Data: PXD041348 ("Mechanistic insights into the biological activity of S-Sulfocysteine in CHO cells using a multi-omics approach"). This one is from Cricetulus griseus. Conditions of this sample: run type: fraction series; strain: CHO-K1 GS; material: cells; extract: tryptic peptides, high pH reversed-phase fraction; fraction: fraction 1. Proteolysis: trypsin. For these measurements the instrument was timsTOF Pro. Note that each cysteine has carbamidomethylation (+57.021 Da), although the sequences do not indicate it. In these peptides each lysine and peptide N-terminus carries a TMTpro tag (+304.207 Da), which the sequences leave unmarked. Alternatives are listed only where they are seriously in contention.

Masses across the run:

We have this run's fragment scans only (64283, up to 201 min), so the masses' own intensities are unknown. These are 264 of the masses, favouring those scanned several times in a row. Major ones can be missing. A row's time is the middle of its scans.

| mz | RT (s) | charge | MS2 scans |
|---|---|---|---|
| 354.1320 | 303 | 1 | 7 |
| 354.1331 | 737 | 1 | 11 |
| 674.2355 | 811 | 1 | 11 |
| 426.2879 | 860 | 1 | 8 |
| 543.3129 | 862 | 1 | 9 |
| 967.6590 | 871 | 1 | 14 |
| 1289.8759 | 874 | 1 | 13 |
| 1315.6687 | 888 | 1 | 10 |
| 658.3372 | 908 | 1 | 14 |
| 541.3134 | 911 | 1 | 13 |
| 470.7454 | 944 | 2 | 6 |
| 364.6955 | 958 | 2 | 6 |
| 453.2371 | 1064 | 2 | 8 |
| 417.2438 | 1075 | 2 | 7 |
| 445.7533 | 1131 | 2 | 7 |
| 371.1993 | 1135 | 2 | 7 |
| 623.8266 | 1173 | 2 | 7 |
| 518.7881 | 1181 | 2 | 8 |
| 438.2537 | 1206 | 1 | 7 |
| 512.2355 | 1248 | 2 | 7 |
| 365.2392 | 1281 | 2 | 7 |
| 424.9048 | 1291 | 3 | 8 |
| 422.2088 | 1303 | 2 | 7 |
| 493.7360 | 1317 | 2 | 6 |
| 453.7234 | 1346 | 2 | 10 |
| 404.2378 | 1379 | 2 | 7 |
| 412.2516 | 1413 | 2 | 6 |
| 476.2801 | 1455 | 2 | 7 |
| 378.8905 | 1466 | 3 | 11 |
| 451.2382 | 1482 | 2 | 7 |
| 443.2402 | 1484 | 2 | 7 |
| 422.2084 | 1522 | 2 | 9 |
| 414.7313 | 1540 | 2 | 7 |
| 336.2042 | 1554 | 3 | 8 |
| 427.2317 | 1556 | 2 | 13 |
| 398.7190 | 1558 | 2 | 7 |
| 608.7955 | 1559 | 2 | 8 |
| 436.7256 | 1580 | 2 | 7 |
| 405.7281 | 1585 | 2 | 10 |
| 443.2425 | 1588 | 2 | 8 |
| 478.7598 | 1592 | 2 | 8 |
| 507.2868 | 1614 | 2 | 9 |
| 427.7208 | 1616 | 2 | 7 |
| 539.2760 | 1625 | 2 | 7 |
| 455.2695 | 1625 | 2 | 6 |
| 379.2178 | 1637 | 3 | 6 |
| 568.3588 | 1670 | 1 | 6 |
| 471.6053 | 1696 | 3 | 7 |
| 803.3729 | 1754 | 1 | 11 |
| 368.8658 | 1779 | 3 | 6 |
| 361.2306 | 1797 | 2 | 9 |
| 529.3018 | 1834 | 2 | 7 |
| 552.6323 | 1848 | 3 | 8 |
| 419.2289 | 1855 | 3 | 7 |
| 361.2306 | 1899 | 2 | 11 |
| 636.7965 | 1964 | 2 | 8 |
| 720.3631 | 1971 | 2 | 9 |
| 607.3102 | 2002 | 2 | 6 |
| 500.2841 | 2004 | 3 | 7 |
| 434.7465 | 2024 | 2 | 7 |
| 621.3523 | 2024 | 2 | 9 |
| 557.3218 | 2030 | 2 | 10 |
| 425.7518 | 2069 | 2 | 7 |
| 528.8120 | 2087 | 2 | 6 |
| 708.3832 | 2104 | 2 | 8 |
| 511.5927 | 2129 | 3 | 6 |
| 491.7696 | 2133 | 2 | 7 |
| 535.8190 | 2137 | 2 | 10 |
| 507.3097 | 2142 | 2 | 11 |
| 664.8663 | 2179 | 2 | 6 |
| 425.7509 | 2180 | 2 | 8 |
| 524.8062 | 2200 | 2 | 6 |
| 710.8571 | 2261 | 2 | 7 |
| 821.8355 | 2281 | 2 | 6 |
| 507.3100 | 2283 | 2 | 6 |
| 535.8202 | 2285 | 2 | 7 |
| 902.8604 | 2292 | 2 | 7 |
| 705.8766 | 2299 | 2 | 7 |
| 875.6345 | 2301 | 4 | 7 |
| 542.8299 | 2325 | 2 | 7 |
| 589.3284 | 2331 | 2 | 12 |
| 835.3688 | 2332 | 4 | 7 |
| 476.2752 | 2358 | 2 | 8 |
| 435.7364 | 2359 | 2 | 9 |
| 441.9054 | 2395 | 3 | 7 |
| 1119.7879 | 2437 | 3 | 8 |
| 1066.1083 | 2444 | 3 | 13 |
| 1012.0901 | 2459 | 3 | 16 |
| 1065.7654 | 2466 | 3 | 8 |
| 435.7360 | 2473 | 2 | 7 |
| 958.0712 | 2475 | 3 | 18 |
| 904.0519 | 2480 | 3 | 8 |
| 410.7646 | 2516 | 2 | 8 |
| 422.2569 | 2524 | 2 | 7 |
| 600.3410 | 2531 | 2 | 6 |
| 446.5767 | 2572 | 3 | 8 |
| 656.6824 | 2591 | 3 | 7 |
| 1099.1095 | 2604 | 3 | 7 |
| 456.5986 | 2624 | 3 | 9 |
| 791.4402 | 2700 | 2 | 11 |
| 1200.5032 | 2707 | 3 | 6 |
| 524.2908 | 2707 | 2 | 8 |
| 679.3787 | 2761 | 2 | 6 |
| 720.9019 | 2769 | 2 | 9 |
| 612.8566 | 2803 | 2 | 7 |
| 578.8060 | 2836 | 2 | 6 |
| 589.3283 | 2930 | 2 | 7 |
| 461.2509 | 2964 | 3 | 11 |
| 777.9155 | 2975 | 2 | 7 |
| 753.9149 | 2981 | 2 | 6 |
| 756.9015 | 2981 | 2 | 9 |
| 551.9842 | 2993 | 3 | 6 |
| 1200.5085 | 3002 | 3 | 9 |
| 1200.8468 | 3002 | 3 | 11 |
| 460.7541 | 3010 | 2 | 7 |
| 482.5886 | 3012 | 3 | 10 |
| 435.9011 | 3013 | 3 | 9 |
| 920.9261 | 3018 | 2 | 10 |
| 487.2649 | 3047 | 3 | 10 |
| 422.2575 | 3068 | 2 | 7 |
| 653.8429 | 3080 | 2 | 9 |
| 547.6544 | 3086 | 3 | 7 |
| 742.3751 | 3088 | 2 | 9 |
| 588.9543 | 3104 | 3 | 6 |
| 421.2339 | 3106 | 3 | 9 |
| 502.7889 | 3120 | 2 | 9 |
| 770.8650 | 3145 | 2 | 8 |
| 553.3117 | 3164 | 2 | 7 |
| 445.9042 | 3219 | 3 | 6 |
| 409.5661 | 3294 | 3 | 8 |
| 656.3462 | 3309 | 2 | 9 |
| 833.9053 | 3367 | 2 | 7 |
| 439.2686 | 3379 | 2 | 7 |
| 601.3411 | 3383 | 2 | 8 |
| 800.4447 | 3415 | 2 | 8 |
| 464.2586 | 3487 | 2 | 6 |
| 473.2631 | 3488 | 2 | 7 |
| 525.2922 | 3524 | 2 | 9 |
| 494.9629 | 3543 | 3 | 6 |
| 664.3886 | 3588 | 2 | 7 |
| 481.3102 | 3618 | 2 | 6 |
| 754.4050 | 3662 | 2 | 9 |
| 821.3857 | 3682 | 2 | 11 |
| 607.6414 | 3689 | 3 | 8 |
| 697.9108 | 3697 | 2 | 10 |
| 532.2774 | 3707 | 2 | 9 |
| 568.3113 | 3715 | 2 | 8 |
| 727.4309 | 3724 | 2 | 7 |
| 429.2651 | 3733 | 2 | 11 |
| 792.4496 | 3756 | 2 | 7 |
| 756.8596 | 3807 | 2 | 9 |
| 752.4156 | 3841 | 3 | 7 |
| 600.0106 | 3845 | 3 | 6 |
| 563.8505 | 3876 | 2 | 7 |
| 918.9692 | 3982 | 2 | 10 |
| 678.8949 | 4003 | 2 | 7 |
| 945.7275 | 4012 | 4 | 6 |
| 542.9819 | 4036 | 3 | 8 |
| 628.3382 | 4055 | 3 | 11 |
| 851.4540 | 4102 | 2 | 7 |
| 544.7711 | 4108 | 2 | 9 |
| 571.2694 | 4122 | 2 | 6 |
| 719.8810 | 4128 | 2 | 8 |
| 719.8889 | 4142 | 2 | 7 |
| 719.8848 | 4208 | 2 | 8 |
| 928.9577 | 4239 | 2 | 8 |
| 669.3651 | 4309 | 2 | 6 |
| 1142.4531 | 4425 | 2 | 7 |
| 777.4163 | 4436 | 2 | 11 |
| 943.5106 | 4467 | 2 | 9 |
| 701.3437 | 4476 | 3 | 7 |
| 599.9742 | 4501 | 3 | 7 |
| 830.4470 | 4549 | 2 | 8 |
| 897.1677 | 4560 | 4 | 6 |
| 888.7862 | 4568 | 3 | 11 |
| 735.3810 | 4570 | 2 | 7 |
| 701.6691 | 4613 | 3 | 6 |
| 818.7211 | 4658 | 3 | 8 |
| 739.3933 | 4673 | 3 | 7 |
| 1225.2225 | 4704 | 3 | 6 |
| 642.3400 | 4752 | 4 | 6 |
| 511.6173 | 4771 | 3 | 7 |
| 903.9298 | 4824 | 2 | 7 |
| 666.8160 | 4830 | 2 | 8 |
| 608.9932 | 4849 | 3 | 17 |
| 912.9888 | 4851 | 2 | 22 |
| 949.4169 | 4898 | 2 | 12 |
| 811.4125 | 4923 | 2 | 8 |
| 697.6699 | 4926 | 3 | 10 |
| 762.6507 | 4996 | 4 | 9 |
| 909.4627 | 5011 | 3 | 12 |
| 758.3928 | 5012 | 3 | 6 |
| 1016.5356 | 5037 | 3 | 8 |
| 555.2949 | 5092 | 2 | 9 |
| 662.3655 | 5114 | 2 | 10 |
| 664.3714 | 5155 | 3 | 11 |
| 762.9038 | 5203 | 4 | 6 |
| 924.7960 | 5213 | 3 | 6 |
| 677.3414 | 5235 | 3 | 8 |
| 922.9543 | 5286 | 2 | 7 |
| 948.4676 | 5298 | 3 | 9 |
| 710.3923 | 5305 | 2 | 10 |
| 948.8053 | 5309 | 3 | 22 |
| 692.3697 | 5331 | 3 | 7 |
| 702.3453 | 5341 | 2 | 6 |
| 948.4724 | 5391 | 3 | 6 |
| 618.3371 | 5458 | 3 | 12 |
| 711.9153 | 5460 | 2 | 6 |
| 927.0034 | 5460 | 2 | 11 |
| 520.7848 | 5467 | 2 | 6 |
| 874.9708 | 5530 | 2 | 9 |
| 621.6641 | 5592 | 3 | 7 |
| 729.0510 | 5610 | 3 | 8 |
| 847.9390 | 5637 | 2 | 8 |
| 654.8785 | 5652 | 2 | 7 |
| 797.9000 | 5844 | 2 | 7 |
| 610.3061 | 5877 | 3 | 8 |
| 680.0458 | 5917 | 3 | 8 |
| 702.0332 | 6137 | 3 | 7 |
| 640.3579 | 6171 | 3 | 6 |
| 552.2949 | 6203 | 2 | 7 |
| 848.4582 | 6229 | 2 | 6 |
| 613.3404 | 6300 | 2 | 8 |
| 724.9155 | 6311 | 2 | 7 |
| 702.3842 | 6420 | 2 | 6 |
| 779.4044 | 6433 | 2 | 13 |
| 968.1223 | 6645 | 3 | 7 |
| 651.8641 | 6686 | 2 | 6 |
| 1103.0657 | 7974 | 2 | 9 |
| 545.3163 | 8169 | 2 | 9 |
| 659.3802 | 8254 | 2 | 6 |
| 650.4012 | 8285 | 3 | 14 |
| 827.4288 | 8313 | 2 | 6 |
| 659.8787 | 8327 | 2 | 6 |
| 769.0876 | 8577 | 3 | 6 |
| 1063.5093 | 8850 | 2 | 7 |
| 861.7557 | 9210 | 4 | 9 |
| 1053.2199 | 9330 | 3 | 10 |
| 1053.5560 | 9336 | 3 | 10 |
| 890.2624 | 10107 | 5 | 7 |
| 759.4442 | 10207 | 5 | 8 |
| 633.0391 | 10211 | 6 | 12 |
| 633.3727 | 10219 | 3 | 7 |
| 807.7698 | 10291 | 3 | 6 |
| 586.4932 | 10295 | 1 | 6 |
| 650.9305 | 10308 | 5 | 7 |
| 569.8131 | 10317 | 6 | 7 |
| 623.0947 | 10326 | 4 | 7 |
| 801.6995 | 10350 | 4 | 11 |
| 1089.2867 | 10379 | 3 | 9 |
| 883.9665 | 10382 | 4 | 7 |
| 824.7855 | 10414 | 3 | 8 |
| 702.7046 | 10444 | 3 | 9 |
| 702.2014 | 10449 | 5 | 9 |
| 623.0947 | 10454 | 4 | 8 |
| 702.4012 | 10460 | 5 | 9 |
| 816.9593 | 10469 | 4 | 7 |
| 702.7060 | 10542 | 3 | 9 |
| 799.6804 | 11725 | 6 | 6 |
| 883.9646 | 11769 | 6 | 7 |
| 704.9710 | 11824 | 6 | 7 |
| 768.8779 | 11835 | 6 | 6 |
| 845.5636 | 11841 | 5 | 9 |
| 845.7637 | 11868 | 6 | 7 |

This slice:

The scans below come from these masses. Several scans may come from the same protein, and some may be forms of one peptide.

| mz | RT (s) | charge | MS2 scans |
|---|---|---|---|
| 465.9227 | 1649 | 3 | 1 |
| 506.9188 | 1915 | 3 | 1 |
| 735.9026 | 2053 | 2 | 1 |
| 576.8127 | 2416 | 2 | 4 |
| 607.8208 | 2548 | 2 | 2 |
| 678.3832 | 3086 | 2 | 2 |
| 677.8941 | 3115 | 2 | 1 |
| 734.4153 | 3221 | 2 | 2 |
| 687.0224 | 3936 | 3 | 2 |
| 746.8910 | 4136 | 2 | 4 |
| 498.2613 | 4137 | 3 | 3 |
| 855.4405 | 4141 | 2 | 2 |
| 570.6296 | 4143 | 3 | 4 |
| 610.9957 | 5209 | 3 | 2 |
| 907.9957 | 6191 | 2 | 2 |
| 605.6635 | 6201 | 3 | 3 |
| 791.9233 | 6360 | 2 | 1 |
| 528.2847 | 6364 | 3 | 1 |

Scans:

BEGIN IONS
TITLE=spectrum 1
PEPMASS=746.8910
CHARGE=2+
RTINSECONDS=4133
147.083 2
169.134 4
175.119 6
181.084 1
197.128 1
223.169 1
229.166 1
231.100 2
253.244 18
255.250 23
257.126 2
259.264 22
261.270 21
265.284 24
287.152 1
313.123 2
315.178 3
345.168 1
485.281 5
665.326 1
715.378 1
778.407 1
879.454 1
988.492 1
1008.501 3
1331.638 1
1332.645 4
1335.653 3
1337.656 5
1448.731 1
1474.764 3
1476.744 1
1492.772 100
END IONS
Shortlist:
1) AECLTEPVNR [90%]
From: Glycerol-3-phosphate dehydrogenase (Gpd2, G3HT22)
What each peak is: y1 = 175.119; y4 = 485.281; b3 = 665.326; y6 = 715.378; b4 = 778.407; b5 = 879.454; y8 = 988.492; b6 = 1008.501; prec = 1492.772

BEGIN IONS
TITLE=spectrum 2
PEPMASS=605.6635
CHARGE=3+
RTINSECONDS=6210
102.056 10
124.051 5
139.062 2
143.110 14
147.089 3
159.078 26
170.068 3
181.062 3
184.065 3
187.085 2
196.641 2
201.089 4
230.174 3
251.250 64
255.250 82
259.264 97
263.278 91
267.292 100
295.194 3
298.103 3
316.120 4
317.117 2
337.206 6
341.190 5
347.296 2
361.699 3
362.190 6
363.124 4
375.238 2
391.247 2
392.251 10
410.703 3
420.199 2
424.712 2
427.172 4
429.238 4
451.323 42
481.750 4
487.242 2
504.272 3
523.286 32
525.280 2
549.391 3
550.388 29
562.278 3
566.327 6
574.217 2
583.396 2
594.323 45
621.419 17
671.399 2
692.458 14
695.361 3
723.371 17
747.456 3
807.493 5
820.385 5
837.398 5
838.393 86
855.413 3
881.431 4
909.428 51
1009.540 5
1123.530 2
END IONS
Shortlist:
1) SMAEDAVDAAVK [99%]
From: Glycerol-3-phosphate dehydrogenase (Gpd2, G3HT22)
What each peak is: immonium E = 102.056; b1 = 392.251; y1 = 451.323; b2 = 523.286; y2 = 550.388; a3 = 566.327; b3 = 594.323; y3 = 621.419; y4 = 692.458; b4 = 723.371; y5 = 807.493; b5-H2O = 820.385; b5 = 838.393; a6 = 881.431; b6 = 909.428; b8 = 1123.530

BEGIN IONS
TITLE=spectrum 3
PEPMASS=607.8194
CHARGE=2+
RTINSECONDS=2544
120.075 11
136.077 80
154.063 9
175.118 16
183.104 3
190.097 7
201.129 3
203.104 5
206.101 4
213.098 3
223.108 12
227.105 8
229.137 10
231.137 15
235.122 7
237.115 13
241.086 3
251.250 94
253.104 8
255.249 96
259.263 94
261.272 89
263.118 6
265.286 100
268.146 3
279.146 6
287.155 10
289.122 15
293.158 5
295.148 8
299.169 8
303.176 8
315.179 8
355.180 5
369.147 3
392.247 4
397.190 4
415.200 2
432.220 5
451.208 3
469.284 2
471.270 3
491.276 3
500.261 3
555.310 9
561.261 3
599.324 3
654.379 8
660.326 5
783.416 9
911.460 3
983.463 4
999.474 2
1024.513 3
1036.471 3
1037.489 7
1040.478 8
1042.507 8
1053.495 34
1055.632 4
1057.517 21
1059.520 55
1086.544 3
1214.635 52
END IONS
Shortlist:
1) SYVEEQR [90%]
From: Protein KRI1 homolog (Kri1, A0A9J7FT97)
What each peak is: immonium Y = 136.077; y1 = 175.118; y2 = 303.176; b1 = 392.247; y3-NH3 = 415.200; y3 = 432.220; b2 = 555.310; y4 = 561.261; b3 = 654.379; y5 = 660.326; b4 = 783.416; prec = 1214.635

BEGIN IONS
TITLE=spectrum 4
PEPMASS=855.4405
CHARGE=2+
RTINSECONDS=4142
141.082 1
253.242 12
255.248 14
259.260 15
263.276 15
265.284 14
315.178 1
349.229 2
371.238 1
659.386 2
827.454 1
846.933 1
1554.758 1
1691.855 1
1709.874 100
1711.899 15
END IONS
Shortlist:
1) FEENAPAQSTGVR [60%]
From: F-actin monooxygenase (Mical3, A0A9J7KAQ0), if the peptide is right
What each peak is: y6-H2O^2 = 315.178; prec-NH3^2 = 846.933; prec = 1709.874

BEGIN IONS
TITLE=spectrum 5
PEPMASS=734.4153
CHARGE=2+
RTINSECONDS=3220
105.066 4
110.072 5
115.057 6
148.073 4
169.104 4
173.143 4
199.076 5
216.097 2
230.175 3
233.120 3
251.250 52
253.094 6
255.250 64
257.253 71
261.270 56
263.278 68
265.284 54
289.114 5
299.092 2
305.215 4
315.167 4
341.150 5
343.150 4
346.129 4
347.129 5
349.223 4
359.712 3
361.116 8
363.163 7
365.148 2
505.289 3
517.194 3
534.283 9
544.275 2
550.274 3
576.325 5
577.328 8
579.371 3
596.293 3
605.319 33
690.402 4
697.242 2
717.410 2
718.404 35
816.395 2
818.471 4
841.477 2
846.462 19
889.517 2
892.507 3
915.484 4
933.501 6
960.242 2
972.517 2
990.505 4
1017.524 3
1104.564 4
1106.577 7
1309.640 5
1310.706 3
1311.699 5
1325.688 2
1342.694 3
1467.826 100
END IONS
Shortlist:
1) AEAPTDQK [90%]
From: F-actin monooxygenase (Mical3, A0A9J7KAQ0)
What each peak is: b2 = 505.289; b3 = 576.325; y2 = 579.371; y5 = 892.507; b7 = 1017.524

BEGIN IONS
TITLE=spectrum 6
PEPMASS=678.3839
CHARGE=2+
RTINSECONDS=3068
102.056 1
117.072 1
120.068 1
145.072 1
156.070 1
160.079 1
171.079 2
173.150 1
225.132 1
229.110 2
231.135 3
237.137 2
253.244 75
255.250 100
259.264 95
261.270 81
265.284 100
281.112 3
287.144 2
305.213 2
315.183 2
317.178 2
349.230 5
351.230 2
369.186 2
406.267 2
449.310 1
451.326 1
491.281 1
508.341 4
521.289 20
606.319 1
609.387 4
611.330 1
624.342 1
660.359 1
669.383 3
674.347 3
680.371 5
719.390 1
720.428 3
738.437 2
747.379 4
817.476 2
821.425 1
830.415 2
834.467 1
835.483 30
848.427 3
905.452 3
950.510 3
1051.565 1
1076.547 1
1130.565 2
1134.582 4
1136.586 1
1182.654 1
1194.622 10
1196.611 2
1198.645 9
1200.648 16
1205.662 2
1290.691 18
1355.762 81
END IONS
Shortlist:
1) TDPETGK [90%]
From: Glycerol-3-phosphate dehydrogenase (Gpd2, G3HT22)
What each peak is: immonium E = 102.056; tag ion = 305.213; b1 = 406.267; y1 = 451.326; y2 = 508.341; b2 = 521.289; y3 = 609.387; prec-H2O^2 = 669.383; a4 = 719.390; y4-H2O = 720.428; y4 = 738.437; b4 = 747.379; y5-H2O = 817.476; b5-H2O = 830.415; y5 = 835.483; b5 = 848.427; b6 = 905.452; y6 = 950.510; prec = 1355.762

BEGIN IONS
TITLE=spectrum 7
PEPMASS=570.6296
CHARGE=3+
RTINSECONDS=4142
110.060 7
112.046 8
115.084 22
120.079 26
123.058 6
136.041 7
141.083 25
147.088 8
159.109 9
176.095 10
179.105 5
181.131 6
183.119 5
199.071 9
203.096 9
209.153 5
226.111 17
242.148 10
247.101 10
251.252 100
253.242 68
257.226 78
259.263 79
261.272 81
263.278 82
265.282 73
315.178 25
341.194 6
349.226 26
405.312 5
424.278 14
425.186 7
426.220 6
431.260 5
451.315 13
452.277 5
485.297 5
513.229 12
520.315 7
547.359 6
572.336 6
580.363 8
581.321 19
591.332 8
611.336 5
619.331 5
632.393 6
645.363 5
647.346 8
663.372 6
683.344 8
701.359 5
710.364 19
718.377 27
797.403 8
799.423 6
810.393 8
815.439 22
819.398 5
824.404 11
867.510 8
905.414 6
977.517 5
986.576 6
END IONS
Shortlist:
1) FEENAPAQSTGVR [90%]
From: F-actin monooxygenase (Mical3, A0A9J7KAQ0)
What each peak is: immonium F = 120.079; a1 = 424.278; b1 = 452.277; b2 = 581.321; y6 = 647.346; y7-NH3 = 701.359; b3 = 710.364; y7 = 718.377; y8 = 815.439; b4 = 824.404

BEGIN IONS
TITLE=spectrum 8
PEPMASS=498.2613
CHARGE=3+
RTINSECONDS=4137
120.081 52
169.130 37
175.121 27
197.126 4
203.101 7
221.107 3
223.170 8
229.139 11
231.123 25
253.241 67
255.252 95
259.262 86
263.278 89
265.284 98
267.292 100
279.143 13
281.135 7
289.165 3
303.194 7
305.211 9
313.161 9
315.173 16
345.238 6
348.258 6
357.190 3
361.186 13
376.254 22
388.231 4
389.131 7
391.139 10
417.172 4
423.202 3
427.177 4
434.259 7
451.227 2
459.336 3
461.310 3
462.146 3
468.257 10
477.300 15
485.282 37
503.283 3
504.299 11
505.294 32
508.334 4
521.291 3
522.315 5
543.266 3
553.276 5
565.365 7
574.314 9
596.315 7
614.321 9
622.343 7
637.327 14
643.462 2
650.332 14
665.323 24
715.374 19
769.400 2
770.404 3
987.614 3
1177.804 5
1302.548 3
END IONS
The same neutral mass as scan 1, at another charge and at about the same time. Shared peaks include scan 1's b3, y1, y4 and y6.
Shortlist:
1) AECLTEPVNR [99%]
From: Glycerol-3-phosphate dehydrogenase (Gpd2, G3HT22)
What each peak is: y1 = 175.121; y2 = 289.165; a1 = 348.258; b1 = 376.254; y3 = 388.231; y4-NH3 = 468.257; a2 = 477.300; y4 = 485.282; b2 = 505.294; y5-H2O = 596.315; y5 = 614.321; a3 = 637.327; b3 = 665.323; y6 = 715.374

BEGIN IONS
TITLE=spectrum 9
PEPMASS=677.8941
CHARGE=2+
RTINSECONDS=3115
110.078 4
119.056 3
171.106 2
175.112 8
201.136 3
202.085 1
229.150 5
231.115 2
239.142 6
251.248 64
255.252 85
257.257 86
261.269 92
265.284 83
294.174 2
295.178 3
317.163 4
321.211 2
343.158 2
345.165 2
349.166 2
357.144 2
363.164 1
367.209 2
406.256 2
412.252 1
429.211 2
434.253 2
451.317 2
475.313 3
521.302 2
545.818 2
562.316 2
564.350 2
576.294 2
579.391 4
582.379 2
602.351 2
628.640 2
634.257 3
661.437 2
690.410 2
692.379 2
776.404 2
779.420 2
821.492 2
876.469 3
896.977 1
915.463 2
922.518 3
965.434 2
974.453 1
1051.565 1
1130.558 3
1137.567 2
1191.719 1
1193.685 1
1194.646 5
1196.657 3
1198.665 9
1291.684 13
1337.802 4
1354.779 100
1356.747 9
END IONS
Shortlist: no reliable match

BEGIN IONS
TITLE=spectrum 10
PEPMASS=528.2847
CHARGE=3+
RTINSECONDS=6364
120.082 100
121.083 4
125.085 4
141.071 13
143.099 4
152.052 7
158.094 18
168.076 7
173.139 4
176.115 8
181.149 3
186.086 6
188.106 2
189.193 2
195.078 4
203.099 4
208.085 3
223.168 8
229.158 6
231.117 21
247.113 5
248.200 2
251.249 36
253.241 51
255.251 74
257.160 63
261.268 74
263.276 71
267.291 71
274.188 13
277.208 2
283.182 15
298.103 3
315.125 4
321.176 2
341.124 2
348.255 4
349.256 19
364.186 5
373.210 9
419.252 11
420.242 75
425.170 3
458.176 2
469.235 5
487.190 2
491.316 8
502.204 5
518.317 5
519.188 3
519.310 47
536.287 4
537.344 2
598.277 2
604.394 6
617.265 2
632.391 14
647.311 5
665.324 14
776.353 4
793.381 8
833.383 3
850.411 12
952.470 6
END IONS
Shortlist:
1) DVLTGQEFDVR [99%]
From: Glycerol-3-phosphate dehydrogenase (Gpd2, G3HT22)
What each peak is: immonium F = 120.082; y1-NH3 = 158.094; y2-NH3 = 257.160; y2 = 274.188; b1 = 420.242; a2 = 491.316; b2 = 519.310; y4 = 536.287; a3 = 604.394; b3 = 632.391; y5-H2O = 647.311; y5 = 665.324; y6-NH3 = 776.353; y6 = 793.381; y7-NH3 = 833.383; y7 = 850.411

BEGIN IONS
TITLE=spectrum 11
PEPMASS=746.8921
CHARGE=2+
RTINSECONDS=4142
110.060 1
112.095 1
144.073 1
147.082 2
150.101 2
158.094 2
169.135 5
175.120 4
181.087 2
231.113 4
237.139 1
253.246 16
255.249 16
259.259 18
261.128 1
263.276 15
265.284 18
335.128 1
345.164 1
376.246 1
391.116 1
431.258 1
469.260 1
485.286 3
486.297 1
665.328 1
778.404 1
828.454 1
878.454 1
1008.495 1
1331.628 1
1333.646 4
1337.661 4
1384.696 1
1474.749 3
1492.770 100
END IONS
Same precursor as scan 1 and at about the same time. The peaks in common include that scan's b3, b4, b6, y1 and y4.
Shortlist:
1) AECLTEPVNR [80%]
From: Glycerol-3-phosphate dehydrogenase (Gpd2, G3HT22), if the peptide is right
What each peak is: y1-NH3 = 158.094; y1 = 175.120; b1 = 376.246; y4 = 485.286; b3 = 665.328; b4 = 778.404; y7 = 828.454; b6 = 1008.495; prec = 1492.770

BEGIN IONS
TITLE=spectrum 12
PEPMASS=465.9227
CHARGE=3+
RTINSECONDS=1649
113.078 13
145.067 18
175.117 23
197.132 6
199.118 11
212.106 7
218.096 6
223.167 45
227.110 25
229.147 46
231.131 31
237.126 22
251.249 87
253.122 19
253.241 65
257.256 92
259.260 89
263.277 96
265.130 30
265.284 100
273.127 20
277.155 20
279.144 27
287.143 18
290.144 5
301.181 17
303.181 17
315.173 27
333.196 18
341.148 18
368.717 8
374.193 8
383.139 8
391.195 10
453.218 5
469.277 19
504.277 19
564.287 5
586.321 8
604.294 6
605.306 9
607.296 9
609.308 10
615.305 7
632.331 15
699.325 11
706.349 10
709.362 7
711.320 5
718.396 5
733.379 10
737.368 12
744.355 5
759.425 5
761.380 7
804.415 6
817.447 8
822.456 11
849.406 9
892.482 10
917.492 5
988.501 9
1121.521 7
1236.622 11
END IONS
Shortlist:
1) SRSEQLTDR [90%]
From: Glycerol-3-phosphate dehydrogenase (Gpd2, G3HT22)
What each peak is: y1 = 175.117; y2 = 290.144; y3 = 391.195; y4 = 504.277; y5-NH3 = 615.305; y5 = 632.331; y6-NH3 = 744.355; y6 = 761.380; b5 = 892.482

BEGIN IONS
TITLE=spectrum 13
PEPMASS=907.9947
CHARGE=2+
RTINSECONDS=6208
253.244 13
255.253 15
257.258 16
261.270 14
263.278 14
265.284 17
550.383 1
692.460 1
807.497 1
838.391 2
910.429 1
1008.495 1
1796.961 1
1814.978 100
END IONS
The same neutral mass as scan 2, at another charge and at about the same time. Shared peaks include scan 2's b5, y2 and y4.
Shortlist:
1) SMAEDAVDAAVK [90%]
From: Glycerol-3-phosphate dehydrogenase (Gpd2, G3HT22)
What each peak is: y2 = 550.383; y4 = 692.460; b5 = 838.391; b7 = 1008.495; prec = 1814.978

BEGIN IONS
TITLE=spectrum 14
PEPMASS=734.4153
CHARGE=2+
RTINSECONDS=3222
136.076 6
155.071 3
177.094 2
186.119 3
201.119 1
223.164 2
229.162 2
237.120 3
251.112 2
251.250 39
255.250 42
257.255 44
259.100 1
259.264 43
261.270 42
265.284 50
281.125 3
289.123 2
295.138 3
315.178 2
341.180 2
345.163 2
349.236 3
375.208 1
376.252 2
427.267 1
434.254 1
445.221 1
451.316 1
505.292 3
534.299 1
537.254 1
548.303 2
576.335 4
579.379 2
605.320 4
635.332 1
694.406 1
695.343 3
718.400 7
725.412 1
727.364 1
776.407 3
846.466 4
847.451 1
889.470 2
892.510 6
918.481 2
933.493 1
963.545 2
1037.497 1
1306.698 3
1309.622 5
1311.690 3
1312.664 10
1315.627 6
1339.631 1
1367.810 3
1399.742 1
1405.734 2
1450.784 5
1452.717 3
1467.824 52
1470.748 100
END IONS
The same precursor as scan 5 and at about the same time. The peaks in common include that scan's b2, b3, y2 and y5.
Shortlist:
1) AEAPTDQK [90%]
From: F-actin monooxygenase (Mical3, A0A9J7KAQ0)
What each peak is: b1 = 376.252; y1 = 451.316; b2 = 505.292; b3 = 576.335; y2 = 579.379; y3 = 694.406; prec-H2O^2 = 725.412; b6 = 889.470; y5 = 892.510; y6 = 963.545; prec = 1467.824

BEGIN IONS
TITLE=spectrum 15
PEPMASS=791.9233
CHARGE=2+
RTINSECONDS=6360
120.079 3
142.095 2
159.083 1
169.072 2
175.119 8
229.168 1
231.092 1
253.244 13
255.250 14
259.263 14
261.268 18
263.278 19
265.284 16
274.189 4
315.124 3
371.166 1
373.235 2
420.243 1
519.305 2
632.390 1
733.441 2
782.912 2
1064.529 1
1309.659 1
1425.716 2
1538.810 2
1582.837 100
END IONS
Same neutral mass as scan 10, at another charge and at about the same time. Shared peaks include scan 10's b1, b2, b3 and y2.
Shortlist:
1) DVLTGQEFDVR [90%]
From: Glycerol-3-phosphate dehydrogenase (Gpd2, G3HT22)
What each peak is: immonium F = 120.079; y1 = 175.119; y2 = 274.189; b1 = 420.243; b2 = 519.305; b3 = 632.390; b4 = 733.441; prec-H2O^2 = 782.912; y9 = 1064.529; b9 = 1309.659; prec = 1582.837

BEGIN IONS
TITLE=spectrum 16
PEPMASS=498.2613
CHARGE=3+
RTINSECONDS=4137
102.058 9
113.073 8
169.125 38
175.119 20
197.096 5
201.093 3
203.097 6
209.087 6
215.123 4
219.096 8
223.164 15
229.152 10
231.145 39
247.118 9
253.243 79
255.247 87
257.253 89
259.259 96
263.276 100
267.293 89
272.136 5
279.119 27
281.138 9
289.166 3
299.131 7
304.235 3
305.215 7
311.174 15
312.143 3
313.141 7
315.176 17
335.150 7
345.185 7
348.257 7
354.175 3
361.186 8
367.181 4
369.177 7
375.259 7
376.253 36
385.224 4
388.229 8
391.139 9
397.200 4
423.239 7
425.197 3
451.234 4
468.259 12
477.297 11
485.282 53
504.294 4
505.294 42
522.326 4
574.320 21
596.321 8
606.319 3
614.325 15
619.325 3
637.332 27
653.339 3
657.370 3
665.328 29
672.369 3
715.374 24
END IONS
The same precursor as scan 8 and at about the same time. Shared peaks include scan 8's b2, b3, y1, y2, y3, y4, y5 and y6.
Shortlist:
1) AECLTEPVNR [99%]
From: Glycerol-3-phosphate dehydrogenase (Gpd2, G3HT22)
What each peak is: y1 = 175.119; y2-NH3 = 272.136; y2 = 289.166; tag ion = 305.215; int PVN = 311.174; a1 = 348.257; b1 = 376.253; y3 = 388.229; y4-NH3 = 468.259; a2 = 477.297; y4 = 485.282; b2 = 505.294; y5-H2O = 596.321; y5 = 614.325; a3 = 637.332; b3 = 665.328; y6 = 715.374

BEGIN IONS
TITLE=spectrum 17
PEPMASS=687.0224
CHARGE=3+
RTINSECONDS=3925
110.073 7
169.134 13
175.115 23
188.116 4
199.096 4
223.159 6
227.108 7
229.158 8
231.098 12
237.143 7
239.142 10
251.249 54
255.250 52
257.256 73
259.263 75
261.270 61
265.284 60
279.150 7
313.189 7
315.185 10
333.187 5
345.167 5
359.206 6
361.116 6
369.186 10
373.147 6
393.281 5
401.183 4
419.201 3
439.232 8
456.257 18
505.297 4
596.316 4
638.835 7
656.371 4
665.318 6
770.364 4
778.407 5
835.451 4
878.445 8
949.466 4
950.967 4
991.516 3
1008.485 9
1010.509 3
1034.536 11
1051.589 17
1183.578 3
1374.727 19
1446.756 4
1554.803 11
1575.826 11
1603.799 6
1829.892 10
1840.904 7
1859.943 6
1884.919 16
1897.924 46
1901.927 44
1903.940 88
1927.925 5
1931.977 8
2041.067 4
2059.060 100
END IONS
Compared with scan 1, the neutral mass is about 566.28 Da heavier. Shared peaks include that scan's b3, b4 and b6.
Shortlist:
1) AECLTEPVNREPPSR [85%]
From: Glycerol-3-phosphate dehydrogenase (Gpd2, G3HT22)
What each peak is: y3 = 359.206; y4-NH3 = 439.232; y4 = 456.257; b2 = 505.297; b3 = 665.318; b4 = 778.407; b6 = 1008.485; y9-NH3 = 1034.536; b11 = 1603.799; b14 = 1884.919; prec = 2059.060

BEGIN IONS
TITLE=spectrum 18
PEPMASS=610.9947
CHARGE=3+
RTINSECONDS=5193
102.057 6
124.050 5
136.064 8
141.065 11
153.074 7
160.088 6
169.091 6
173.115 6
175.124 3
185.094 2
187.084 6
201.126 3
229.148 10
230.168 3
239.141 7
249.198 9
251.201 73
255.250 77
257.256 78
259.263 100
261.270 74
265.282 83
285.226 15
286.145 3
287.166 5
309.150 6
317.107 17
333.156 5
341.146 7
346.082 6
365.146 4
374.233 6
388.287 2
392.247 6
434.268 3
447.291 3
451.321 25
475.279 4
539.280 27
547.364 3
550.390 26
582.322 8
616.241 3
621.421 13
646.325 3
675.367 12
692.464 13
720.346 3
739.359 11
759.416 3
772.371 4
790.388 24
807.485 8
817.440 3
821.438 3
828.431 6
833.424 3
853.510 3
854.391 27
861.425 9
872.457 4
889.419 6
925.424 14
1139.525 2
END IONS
Relative to scan 13, this peptide measures about 15.99 Da heavier. The peaks in common include scan 13's y2 and y4. Moved by the same mass: that scan's b5 to 854.391.
Shortlist:
1) SM[Oxidation]AEDAVDAAVK [99%]
From: Glycerol-3-phosphate dehydrogenase (Gpd2, G3HT22)
What each peak is: b1 = 392.247; y1 = 451.321; b2 = 539.280; y2 = 550.390; a3 = 582.322; y3 = 621.421; b4-CH4SO = 675.367; y4 = 692.464; b4 = 739.359; b5-CH4SO = 790.388; y5 = 807.485; b5 = 854.391; b6-CH4SO = 861.425; b6 = 925.424; b8 = 1139.525

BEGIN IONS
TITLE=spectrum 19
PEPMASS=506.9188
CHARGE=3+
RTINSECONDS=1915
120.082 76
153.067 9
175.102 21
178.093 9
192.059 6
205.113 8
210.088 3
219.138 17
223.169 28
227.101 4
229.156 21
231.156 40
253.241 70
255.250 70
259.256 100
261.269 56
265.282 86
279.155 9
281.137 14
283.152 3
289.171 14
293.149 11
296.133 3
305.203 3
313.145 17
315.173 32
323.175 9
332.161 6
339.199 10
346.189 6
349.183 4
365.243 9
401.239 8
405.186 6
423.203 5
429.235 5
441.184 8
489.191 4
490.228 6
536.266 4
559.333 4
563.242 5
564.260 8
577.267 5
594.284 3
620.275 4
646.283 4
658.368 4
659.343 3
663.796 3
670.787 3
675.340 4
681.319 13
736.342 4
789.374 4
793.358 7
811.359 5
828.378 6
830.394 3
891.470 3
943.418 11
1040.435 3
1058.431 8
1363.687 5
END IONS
Shortlist:
1) RDDFSSGTSSR [85%]
From: Glycerol-3-phosphate dehydrogenase (Gpd2, G3HT22)
What each peak is: immonium F = 120.082; y3-NH3 = 332.161; b3^2 = 346.189; y3 = 349.183; y5-NH3 = 490.228; y6-NH3 = 577.267; y6 = 594.284; y7 = 681.319; y8-NH3 = 811.359; y8 = 828.378; y9 = 943.418; y10-H2O = 1040.435; y10 = 1058.431

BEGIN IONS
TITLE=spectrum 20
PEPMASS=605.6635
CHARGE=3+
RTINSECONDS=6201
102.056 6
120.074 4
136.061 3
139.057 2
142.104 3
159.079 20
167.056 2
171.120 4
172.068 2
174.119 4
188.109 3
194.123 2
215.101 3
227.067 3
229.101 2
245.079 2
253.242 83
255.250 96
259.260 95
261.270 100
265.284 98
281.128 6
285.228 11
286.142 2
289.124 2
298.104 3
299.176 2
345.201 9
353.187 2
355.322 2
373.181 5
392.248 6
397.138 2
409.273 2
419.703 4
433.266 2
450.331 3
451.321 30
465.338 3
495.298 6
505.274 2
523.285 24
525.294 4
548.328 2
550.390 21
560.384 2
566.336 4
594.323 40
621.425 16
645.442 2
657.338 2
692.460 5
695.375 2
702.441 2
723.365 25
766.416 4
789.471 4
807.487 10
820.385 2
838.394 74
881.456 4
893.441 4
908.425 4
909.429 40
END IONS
The same precursor as scan 2 and at about the same time. Recurring here: scan 2's b4, b5, b6, y1, y2, y3, y4 and y5.
Shortlist:
1) SMAEDAVDAAVK [99%]
From: Glycerol-3-phosphate dehydrogenase (Gpd2, G3HT22)
What each peak is: immonium E = 102.056; b1 = 392.248; y1 = 451.321; a2 = 495.298; b2-H2O = 505.274; b2 = 523.285; y2 = 550.390; a3 = 566.336; b3 = 594.323; y3 = 621.425; y4 = 692.460; a4 = 695.375; b4 = 723.365; y5-H2O = 789.471; y5 = 807.487; b5-H2O = 820.385; b5 = 838.394; b6 = 909.429

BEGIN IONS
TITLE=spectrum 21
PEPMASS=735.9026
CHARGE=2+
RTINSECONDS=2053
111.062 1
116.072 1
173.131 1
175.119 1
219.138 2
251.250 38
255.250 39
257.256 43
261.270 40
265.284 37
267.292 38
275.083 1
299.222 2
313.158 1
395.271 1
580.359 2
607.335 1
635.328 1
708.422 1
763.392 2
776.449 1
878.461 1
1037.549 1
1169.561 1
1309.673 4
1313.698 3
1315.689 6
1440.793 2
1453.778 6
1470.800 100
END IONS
Shortlist:
1) ENSQQEK [90%]
From: WD repeat and coiled-coil-containing protein (Wdcp, G3GZP3)
What each peak is: y2 = 580.359; a3 = 607.335; b3 = 635.328; y3 = 708.422; b4 = 763.392; y6 = 1037.549; prec = 1470.800

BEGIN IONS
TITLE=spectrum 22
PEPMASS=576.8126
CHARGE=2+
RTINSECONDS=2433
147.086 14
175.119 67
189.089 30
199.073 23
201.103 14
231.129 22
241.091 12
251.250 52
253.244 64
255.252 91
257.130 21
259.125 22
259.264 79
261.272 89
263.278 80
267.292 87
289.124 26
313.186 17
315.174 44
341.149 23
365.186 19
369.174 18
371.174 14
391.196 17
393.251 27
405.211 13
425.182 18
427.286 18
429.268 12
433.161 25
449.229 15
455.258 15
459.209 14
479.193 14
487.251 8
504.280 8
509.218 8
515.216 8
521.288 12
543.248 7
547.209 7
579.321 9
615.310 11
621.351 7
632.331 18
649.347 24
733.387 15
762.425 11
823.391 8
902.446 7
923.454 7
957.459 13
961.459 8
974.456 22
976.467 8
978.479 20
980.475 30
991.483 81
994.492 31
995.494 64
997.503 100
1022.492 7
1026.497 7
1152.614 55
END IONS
Against scan 12, the neutral mass is about 243.14 Da lighter. Shared peaks include that scan's y1, y3, y4 and y5. Shifted by that mass: scan 12's b5 to 649.347 (b3 here).
Shortlist:
1) SEQLTDR [85%]
From: Glycerol-3-phosphate dehydrogenase (Gpd2, G3HT22)
What each peak is: y1 = 175.119; y3 = 391.196; y4-NH3 = 487.251; y4 = 504.280; b2 = 521.288; y5-NH3 = 615.310; a3 = 621.351; y5 = 632.331; b3 = 649.347; b4 = 762.425; prec = 1152.614

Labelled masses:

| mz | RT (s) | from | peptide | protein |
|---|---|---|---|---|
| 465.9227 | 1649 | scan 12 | SRSEQLTDR | Gpd2 |
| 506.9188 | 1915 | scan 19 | RDDFSSGTSSR | Gpd2 |
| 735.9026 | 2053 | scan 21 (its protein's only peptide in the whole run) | ENSQQEK | Wdcp (rests on one peptide) |
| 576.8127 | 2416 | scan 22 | SEQLTDR | Gpd2 |
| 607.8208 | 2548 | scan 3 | SYVEEQR | Kri1 |
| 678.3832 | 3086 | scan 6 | TDPETGK | Gpd2 |
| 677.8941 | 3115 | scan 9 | unknown | - |
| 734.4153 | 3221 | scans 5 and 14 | AEAPTDQK | Mical3 |
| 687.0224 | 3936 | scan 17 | AECLTEPVNREPPSR | Gpd2 |
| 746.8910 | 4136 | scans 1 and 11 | AECLTEPVNR | Gpd2 |
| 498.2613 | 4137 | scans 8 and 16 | AECLTEPVNR | Gpd2 |
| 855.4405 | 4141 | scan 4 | FEENAPAQSTGVR (uncertain) | Mical3, if the peptide is right |
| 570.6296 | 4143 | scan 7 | FEENAPAQSTGVR | Mical3 |
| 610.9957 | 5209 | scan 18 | SM[Oxidation]AEDAVDAAVK | Gpd2 |
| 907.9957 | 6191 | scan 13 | SMAEDAVDAAVK | Gpd2 |
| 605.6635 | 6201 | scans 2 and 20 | SMAEDAVDAAVK | Gpd2 |
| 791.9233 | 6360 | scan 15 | DVLTGQEFDVR | Gpd2 |
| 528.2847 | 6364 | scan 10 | DVLTGQEFDVR | Gpd2 |

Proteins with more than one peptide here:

- Scans 1, 2, 6, 8, 10, 12, 13, 15, 16, 17, 18, 19, 20 and 22: 8 peptides of Glycerol-3-phosphate dehydrogenase (Gpd2, G3HT22). These scans cover residues 43-57, 100-110, 256-262, 272-282, 442-453 and 607-615 of its 727 residues. Scan 11 may belong here too.
- Scans 5, 7 and 14: 2 peptides of F-actin monooxygenase (Mical3, A0A9J7KAQ0). These scans cover residues 733-745 and 1212-1219 of its 2035 residues. Scan 4 may belong here too.